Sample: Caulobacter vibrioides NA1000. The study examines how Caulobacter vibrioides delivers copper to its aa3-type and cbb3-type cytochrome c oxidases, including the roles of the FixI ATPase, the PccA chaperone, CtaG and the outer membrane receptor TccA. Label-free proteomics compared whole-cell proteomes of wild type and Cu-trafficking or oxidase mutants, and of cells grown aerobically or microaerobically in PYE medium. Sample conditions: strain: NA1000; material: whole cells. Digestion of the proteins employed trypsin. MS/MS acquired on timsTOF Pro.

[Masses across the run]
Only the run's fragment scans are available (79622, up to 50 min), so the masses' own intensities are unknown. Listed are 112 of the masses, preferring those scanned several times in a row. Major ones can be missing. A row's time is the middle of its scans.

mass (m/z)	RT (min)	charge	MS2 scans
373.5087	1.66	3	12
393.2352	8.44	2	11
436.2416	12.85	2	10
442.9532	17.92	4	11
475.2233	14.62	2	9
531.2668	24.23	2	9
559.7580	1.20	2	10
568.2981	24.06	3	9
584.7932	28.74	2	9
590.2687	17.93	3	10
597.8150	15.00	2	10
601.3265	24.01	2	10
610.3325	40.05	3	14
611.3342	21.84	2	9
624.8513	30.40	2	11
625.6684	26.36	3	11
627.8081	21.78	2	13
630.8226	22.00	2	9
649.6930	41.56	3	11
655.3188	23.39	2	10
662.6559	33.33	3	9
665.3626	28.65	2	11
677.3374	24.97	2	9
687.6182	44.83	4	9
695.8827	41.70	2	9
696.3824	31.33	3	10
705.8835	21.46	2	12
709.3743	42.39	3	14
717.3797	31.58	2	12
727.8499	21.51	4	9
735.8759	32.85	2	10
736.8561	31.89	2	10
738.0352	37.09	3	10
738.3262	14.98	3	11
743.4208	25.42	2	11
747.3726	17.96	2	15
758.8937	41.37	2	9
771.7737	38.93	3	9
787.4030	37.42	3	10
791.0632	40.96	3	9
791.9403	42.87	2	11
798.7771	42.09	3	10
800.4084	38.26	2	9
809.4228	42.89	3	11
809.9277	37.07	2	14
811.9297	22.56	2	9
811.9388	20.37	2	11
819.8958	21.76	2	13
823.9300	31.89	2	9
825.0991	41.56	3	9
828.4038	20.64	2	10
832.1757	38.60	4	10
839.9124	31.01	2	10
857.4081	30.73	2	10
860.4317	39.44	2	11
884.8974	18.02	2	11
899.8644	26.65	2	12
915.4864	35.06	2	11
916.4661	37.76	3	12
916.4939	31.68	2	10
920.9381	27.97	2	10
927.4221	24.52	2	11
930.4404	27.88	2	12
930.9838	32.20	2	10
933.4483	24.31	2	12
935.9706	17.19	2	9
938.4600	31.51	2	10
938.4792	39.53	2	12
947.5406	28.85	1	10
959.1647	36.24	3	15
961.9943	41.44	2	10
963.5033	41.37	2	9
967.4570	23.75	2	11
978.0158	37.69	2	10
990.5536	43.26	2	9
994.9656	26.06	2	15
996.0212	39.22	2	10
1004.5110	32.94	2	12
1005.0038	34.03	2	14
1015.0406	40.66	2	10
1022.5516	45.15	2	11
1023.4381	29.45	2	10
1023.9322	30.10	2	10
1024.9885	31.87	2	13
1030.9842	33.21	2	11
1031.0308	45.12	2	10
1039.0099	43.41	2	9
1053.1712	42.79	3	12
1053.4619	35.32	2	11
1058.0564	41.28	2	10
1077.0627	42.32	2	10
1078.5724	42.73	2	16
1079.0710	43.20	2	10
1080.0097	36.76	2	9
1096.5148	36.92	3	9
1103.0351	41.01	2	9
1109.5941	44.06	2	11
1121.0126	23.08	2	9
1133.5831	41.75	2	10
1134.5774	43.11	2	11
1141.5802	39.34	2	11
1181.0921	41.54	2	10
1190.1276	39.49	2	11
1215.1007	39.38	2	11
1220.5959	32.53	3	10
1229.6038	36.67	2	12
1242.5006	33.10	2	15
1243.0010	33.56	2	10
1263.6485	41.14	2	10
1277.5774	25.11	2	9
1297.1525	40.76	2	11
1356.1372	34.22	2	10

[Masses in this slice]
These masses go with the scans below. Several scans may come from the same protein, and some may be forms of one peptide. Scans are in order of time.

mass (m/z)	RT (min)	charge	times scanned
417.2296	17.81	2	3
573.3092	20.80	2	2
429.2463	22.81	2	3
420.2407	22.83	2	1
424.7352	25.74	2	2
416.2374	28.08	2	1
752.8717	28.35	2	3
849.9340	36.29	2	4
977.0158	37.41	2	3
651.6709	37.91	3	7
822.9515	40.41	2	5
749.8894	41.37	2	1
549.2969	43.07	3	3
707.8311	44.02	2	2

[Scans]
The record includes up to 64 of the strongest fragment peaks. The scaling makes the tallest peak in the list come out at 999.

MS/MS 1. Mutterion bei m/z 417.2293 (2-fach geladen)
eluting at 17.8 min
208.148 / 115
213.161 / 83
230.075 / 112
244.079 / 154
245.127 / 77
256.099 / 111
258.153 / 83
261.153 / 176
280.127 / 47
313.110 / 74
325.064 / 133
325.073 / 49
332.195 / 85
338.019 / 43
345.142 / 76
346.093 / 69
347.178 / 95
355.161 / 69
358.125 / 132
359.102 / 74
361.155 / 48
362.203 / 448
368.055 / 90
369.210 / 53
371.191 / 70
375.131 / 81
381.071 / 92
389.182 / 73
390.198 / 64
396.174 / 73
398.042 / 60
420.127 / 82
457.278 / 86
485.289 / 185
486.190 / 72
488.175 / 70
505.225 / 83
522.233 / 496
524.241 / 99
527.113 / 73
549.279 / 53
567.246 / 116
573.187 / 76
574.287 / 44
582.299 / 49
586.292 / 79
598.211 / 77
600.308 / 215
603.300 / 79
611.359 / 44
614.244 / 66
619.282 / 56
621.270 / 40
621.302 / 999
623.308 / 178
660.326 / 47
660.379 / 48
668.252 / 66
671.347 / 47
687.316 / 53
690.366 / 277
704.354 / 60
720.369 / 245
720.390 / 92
Identified fragments: 261.153: y2 +NK, 362.203: y3 +T, 522.233: y4 +C(cam), 621.302: y5 +V, 720.369: y6 +V, 213.161: b2 +LV, 361.155: VC(cam)T internal
ID: LVVC(cam)TNK - 99%
Source protein: Phosphoglycolate phosphatase (gph, Q9A5Z2)

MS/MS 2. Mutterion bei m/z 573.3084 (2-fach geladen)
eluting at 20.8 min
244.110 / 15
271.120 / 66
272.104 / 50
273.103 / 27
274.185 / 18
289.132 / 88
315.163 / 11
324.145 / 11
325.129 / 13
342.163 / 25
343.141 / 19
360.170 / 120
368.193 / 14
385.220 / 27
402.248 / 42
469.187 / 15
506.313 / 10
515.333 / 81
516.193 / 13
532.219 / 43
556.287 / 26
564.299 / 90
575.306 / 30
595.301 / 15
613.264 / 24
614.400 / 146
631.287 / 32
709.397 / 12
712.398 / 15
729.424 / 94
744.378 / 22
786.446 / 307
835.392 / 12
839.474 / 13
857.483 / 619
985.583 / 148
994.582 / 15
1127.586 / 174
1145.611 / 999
Identified fragments: 274.185: y2 +VR, 402.248: y3 +Q, 515.333: y4 +I, 614.400: y5 +V, 729.424: y6 +D, 786.446: y7 +G, 857.483: y8 +A, 985.583: y9 +K, 289.132: b2 +C(cam)K, 360.170: b3 +A, 532.219: b5 +GD, 631.287: b6 +V, 744.378: b7 +I, 385.220: y3-NH3, 712.398: y6-NH3, 839.474: y8-H2O, 271.120: b2-H2O, 272.104: b2-NH3, 342.163: b3-H2O, 343.141: b3-NH3, 564.299: precursor-H2O(2+), 1145.611: precursor
ID: C(cam)KAGDVIQVR - 99%
Source protein: Small ribosomal subunit protein uS4 (rpsD, B8H053)

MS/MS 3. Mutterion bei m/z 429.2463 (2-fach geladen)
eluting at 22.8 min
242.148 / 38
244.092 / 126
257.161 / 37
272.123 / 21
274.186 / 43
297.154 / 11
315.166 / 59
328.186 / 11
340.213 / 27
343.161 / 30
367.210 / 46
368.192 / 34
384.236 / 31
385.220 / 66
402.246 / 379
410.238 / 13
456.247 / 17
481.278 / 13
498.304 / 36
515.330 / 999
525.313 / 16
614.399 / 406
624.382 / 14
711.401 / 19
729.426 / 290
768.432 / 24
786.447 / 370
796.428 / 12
Relative to scan 2, this peptide measures about 288.12 Da lighter. Shared peaks include that scan's y2, y3, y4, y5, y6 and y7. Moved by the same mass: scan 2's b5 to 244.092 (b3 here), b6 to 343.161 (b4 here), b7 to 456.247 (b5 here).
Identified fragments: 274.186: y2 +VR, 402.246: y3 +Q, 515.330: y4 +I, 614.399: y5 +V, 729.426: y6 +D, 786.447: y7 +G, 244.092: b3 +AGD, 343.161: b4 +V, 456.247: b5 +I, 257.161: y2-NH3, 384.236: y3-H2O, 385.220: y3-NH3, 498.304: y4-NH3, 768.432: y7-H2O, 315.166: a4, 242.148: IQ internal, 272.123: GDV internal, 328.186: DVI internal
ID: AGDVIQVR - 99%
Source protein: Small ribosomal subunit protein uS4 (rpsD, B8H053)

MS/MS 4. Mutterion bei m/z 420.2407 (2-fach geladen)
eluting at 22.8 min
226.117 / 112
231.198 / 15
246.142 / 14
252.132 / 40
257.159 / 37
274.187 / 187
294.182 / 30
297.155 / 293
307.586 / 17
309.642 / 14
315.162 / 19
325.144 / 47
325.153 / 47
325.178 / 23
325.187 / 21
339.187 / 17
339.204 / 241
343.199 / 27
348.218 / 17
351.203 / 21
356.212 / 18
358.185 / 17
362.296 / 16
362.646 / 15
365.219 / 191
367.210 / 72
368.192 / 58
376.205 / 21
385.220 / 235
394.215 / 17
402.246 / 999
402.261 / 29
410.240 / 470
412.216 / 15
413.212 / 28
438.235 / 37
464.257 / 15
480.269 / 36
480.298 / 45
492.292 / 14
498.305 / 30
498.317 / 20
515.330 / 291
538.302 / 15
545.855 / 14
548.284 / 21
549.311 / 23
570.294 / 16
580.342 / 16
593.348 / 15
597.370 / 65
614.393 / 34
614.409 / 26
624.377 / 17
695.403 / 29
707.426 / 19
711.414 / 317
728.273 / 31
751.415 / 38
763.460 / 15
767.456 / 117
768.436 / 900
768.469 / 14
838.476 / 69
Relative to scan 3, this peptide measures about 18.01 Da lighter. Shared peaks include scan 3's y2, y3, y4 and y5. Shifted by that mass: that scan's b4 to 325.153, b5 to 438.235, y6 to 711.414, y7 to 768.436.
Identified fragments: 274.187: y2 +VR, 402.246: y3 +Q, 515.330: y4 +I, 614.393: y5 +V, 711.414: y6 +D(-h2o), 356.212: y6(2+), 768.436: y7 +G, 325.153: b4, 438.235: b5 +I, 257.159: y2-NH3, 385.220: y3-NH3, 498.305: y4-NH3, 597.370: y5-NH3, 751.415: y7-NH3, 376.205: y7-NH3(2+), 548.284: b6-H2O, 297.155: a4, 410.240: a5
ID: AGD(-h2o)VIQVR - 90%
Source protein: Small ribosomal subunit protein uS4 (rpsD, B8H053)

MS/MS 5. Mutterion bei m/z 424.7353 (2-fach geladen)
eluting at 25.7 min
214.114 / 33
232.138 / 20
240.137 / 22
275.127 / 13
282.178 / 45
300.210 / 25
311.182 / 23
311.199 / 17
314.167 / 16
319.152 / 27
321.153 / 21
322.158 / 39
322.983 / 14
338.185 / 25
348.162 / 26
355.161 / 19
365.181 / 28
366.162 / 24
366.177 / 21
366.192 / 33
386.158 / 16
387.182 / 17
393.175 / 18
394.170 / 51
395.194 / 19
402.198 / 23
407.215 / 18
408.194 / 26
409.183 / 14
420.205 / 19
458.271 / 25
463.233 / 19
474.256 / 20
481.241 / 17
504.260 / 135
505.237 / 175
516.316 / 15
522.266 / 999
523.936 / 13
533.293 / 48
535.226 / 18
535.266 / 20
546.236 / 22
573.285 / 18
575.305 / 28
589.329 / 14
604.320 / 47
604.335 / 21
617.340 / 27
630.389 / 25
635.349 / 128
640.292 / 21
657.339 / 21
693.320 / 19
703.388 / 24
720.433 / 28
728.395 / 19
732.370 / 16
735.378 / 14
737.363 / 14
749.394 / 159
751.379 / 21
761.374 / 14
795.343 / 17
Identified fragments: 338.185: y2 +YR, 522.266: y4 +PS, 635.349: y5 +I, 749.394: y6 +N, 321.153: y2-NH3, 504.260: y4-H2O, 505.237: y4-NH3, 617.340: y5-H2O, 732.370: y6-NH3, 366.192: y6-H2O(2+)
ID: VNIPSYR - 99%
Source protein: Small ribosomal subunit protein uS4 (rpsD, B8H053)

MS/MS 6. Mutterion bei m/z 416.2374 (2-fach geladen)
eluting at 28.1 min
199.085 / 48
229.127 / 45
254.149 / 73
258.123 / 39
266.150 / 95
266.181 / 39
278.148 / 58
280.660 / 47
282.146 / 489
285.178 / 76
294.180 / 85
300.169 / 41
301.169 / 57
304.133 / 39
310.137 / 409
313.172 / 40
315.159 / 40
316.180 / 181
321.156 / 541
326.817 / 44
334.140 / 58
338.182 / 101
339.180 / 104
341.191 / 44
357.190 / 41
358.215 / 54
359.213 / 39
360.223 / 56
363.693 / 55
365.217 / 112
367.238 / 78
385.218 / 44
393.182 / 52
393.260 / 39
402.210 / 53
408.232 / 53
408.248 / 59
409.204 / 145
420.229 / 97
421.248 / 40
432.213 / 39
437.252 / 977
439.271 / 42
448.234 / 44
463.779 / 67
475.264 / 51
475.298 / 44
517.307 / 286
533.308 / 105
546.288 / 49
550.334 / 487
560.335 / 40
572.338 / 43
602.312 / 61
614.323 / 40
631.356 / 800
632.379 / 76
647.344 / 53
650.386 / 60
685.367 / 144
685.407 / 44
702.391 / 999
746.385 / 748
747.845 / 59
Identified fragments: 338.182: y2 +YR, 437.252: y3 +V, 550.334: y4 +I, 282.146: b3 +LD(-h2o)A, 321.156: y2-NH3, 420.229: y3-NH3, 533.308: y4-NH3, 254.149: a3
ID: LD(-h2o)AIVYR - 70%
Source protein: Small ribosomal subunit protein uS4 (rpsD, B8H053), if the peptide is right

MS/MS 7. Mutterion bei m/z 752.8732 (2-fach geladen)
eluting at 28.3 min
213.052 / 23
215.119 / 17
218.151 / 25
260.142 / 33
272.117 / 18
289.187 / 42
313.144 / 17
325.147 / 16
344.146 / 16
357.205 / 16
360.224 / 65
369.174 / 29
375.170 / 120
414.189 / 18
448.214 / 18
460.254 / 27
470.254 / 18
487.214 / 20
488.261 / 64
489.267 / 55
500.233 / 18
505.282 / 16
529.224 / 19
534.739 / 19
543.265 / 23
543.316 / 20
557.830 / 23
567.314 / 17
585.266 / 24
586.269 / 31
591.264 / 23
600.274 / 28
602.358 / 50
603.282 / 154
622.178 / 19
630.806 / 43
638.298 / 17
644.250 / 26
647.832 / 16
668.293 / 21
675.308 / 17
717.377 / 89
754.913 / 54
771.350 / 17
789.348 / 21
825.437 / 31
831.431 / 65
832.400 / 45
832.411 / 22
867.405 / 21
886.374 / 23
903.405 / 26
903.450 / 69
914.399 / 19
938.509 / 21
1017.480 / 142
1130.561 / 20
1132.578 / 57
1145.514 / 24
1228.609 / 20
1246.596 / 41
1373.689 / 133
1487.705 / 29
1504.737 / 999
Identified fragments: 218.151: y2 +AK, 289.187: y3 +A, 360.224: y4 +A, 489.267: y5 +E, 602.358: y6 +L, 717.377: y7 +D, 831.431: y8 +N, 260.142: b2 +MK, 375.170: b3 +D, 488.261: b4 +L, 500.233: y10-NH3(2+), 585.266: b5-NH3, 586.269: b5-NH3+i
ID: MKDLNANDLEAAAK with an M+1 precursor - 90%
Source protein: Large ribosomal subunit protein uL11 (rplK, B8H0P4)

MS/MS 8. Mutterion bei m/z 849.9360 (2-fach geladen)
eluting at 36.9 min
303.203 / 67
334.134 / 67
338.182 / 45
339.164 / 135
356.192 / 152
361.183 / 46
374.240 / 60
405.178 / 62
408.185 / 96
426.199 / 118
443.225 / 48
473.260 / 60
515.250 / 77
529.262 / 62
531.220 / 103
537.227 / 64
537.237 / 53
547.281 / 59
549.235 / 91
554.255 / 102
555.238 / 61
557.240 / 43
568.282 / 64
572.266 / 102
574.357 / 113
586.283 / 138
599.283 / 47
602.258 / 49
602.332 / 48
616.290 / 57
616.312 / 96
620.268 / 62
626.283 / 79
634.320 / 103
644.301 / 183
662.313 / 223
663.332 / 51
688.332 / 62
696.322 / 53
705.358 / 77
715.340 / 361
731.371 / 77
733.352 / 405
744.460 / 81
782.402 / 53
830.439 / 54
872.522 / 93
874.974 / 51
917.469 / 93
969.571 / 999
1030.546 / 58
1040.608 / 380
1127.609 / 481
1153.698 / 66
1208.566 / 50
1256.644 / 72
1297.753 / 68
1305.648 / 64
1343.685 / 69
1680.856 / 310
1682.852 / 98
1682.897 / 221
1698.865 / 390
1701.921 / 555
Identified fragments: 361.183: y3 +ADR, 602.332: y5 +QL, 731.371: y6 +E, 830.439: y7 +V, 917.469: y8 +S, 1030.546: y9 +L, 1127.609: y10 +P, 1256.644: y11 +E, 1343.685: y12 +S, 356.192: b3 +QNL, 443.225: b4 +S, 572.266: b5 +E, 782.402: b7 +PL, 663.332: y12-H2O(2+), 338.182: b3-H2O, 339.164: b3-NH3, 426.199: b4-NH3, 554.255: b5-H2O, 555.238: b5-NH3, 1208.566: b11-NH3, 1698.865: precursor
ID: QNLSEPLSVEQLADR - 99%
Source protein: AraC-family transcriptional regulator (CCNA_03054, A0A0H3CC52)

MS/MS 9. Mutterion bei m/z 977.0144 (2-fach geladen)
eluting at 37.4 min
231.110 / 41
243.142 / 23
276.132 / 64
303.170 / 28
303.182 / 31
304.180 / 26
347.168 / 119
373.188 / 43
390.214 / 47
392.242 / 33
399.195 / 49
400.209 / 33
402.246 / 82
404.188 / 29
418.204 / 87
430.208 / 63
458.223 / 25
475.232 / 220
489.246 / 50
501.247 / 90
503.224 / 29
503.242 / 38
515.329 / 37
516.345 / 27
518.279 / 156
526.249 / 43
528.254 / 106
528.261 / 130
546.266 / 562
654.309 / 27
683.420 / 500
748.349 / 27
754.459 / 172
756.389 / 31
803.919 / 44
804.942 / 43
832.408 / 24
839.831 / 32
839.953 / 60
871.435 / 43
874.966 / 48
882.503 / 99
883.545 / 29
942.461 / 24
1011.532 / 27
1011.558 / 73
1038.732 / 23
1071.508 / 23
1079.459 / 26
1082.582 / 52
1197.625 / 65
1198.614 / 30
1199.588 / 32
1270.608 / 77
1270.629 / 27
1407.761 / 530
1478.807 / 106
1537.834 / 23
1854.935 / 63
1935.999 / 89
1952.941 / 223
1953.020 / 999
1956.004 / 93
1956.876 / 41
Identified fragments: 303.182: y2 +QR, 402.246: y3 +V, 515.329: y4 +L, 683.420: y6 +PA, 754.459: y7 +A, 882.503: y8 +Q, 1011.558: y9 +E, 1082.582: y10 +A, 1197.625: y11 +D, 1407.761: y13 +PL, 1478.807: y14 +A, 803.919: y16(2+) +AG, 874.966: y18(2+) +AA, 276.132: b3 +GFA, 347.168: b4 +A, 418.204: b5 +A, 475.232: b6 +G, 546.266: b7 +A, 756.389: b9 +PL, 871.435: b10 +D, 942.461: b11 +A, 1071.508: b12 +E, 1199.588: b13 +Q, 1270.608: b14 +A, 528.254: b7-H2O, 390.214: a5, 1953.020: precursor, 526.249: PLDAE internal, 654.309: PLDAEQ internal
ID: GFAAAGAPLDAEQAPALVQR - 99%
Source protein: Phosphoglycolate phosphatase (gph, Q9A5Z2)

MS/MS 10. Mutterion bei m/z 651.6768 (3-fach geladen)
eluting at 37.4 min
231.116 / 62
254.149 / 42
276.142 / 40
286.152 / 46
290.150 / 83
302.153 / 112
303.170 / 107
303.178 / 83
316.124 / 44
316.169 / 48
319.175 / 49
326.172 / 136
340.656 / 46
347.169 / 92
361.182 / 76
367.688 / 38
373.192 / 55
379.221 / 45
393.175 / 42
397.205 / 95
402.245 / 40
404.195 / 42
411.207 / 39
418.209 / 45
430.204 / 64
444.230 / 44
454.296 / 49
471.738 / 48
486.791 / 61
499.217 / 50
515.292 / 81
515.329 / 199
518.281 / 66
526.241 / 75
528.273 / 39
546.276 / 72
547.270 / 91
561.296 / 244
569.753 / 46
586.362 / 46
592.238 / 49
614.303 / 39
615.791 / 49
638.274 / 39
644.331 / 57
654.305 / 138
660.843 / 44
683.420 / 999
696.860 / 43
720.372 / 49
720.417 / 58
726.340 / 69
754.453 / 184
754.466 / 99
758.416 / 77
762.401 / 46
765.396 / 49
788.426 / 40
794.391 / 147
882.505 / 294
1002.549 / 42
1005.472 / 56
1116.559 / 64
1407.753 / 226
Same neutral mass as scan 9, in a different charge state and at about the same time. The peaks in common include that scan's b7, y2, y3, y4, y6, y7, y8 and y13.
Identified fragments: 303.178: y2 +QR, 402.245: y3 +V, 515.329: y4 +L, 586.362: y5 +A, 683.420: y6 +P, 754.453: y7 +A, 882.505: y8 +Q, 1407.753: y13, 347.169: b4, 418.209: b5 +A, 546.276: b7 +GA, 286.152: y2-NH3, 319.175: a4, 290.150: FAA internal, 326.172: PLD internal, 397.205: APLD internal, 654.305: PLDAEQ internal
ID: GFAAAGAPLDAEQAPALVQR - 99%
Source protein: Phosphoglycolate phosphatase (gph, Q9A5Z2)

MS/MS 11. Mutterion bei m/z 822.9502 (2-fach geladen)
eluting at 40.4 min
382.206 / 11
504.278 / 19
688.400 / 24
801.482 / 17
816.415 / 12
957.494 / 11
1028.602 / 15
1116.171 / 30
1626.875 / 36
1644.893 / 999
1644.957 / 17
Identified fragments: 504.278: y4, 688.400: y6 +AL, 801.482: y7 +I, 1028.602: y9 +NL, 957.494: b9, 1644.893: precursor
ID: KGNTSENLIALLESR - 90%
Source protein: Small ribosomal subunit protein uS4 (rpsD, B8H053)

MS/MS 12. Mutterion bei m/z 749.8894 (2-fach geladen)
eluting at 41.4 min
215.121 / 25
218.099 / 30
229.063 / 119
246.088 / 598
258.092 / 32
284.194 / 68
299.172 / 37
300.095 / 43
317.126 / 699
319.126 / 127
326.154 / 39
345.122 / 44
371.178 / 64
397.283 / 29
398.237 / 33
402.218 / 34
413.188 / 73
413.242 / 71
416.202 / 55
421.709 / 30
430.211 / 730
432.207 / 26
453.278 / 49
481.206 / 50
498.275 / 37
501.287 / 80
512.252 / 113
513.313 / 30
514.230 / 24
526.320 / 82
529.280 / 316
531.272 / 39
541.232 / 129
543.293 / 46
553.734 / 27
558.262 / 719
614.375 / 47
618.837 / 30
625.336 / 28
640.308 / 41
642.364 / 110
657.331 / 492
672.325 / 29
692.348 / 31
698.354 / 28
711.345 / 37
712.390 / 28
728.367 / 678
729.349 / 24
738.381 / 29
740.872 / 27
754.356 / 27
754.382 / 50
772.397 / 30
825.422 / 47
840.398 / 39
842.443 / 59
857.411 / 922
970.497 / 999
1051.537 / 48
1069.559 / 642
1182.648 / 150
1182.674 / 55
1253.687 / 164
Identified fragments: 558.262: y5, 657.331: y6 +V, 728.367: y7 +A, 857.411: y8 +E, 970.497: y9 +L, 1069.559: y10 +V, 1182.648: y11 +L, 1253.687: y12 +A, 246.088: b2 +NM, 317.126: b3 +A, 430.211: b4 +L, 529.280: b5 +V, 642.364: b6 +L, 842.443: b8 +EA, 541.232: y5-NH3, 640.308: y6-NH3, 711.345: y7-NH3, 618.837: y12-NH3(2+), 229.063: b2-NH3, 413.188: b4-NH3, 512.252: b5-NH3, 625.336: b6-NH3, 754.382: b7-NH3, 825.422: b8-NH3, 402.218: a4, 501.287: a5, 397.283: ALVL internal, 413.242: VLEA internal
ID: NMALVLEAVAS(-h2o)NER - 60%; or NMALVLEAVASNE(-h2o)R - 25%
Source protein: Small ribosomal subunit protein uS4 (rpsD, B8H053)

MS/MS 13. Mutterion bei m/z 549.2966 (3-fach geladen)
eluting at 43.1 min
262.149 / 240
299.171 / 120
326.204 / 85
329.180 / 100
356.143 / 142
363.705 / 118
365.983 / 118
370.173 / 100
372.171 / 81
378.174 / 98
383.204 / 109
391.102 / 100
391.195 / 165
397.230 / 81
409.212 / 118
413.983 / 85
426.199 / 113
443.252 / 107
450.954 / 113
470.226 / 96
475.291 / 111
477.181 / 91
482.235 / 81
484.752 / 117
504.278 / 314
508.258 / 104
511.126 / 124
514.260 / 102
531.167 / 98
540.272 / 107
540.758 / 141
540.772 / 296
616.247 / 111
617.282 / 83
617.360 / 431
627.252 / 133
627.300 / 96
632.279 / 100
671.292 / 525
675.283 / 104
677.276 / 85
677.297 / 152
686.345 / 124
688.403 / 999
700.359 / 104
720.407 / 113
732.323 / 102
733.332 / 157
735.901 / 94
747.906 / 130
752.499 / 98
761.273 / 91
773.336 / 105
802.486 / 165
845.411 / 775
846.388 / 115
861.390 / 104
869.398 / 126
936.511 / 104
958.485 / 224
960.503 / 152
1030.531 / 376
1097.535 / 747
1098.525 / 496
Compared with scan 11, this peptide measures about 0.98 Da heavier. The peaks in common include that scan's y4 and y6. Shifted by that mass: that scan's b9 to 958.485.
Identified fragments: 262.149: y2 +SR, 391.195: y3 +E, 504.278: y4 +L, 617.360: y5 +L, 688.403: y6 +A, 617.282: b6, 732.323: b7 +N(deam), 845.411: b8 +L, 958.485: b9 +I, 383.204: b4-H2O, 443.252: LLES internal
ID: KGNTSEN(deam)LIALLESR - 90%; or KGN(deam)TSENLIALLESR - 5%
Source protein: Small ribosomal subunit protein uS4 (rpsD, B8H053)

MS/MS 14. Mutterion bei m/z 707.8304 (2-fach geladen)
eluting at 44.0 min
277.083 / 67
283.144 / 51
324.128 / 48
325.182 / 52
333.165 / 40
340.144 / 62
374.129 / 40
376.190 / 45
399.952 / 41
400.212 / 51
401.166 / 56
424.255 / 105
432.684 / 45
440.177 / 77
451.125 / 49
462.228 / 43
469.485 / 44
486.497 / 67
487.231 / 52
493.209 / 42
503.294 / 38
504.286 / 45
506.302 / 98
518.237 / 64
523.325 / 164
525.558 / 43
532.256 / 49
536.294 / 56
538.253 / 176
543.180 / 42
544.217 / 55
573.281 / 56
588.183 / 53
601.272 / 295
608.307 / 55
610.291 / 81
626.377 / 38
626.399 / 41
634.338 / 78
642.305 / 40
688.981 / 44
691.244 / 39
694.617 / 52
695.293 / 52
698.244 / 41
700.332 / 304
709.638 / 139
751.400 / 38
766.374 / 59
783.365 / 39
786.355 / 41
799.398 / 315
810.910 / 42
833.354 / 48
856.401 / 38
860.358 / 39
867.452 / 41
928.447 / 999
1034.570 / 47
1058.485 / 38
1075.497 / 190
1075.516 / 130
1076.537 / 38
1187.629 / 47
Identified fragments: 340.144: y3 +YAS, 277.083: b2 +M(ox)E, 601.272: b5 +PNL, 700.332: b6 +V, 799.398: b7 +V, 928.447: b8 +E, 1075.516: b9 +F, 1058.485: b9-NH3, 424.255: PNLV internal, 440.177: EFY internal, 523.325: PNLVV internal
ID: M(ox)EPNLVVEFYAS - 99%
Source protein: Small ribosomal subunit protein uS4 (rpsD, B8H053)

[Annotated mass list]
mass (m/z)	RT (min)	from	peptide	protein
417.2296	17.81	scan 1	LVVC(cam)TNK	gph
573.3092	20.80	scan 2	C(cam)KAGDVIQVR	rpsD
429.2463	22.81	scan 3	AGDVIQVR	rpsD
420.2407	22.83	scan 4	AGD(-h2o)VIQVR	rpsD
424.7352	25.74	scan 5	VNIPSYR	rpsD
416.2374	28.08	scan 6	LD(-h2o)AIVYR (uncertain)	rpsD, if the peptide is right
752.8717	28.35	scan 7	MKDLNANDLEAAAK with an M+1 precursor	rplK
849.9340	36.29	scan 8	QNLSEPLSVEQLADR	AraC-family transcriptional regulator (A0A0H3CC52)
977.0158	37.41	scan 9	GFAAAGAPLDAEQAPALVQR	gph
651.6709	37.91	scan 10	GFAAAGAPLDAEQAPALVQR	gph
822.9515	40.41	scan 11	KGNTSENLIALLESR	rpsD
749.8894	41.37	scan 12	NMALVLEAVAS(-h2o)NER (site uncertain)	rpsD
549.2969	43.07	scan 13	KGNTSEN(deam)LIALLESR (site uncertain)	rpsD
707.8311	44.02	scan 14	M(ox)EPNLVVEFYAS	rpsD

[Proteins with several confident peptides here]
- Scans 1, 9 and 10: 2 peptides of Phosphoglycolate phosphatase (gph, Q9A5Z2). These scans cover residues 63-82 and 115-121 of its 237 residues.
- Scans 2, 3, 4, 5, 11, 12, 13 and 14: 6 peptides of Small ribosomal subunit protein uS4 (rpsD, B8H053). These scans cover residues 81-95, 128-144, 149-162 and 194-205 of its 205 residues. Scan 6 may belong here too.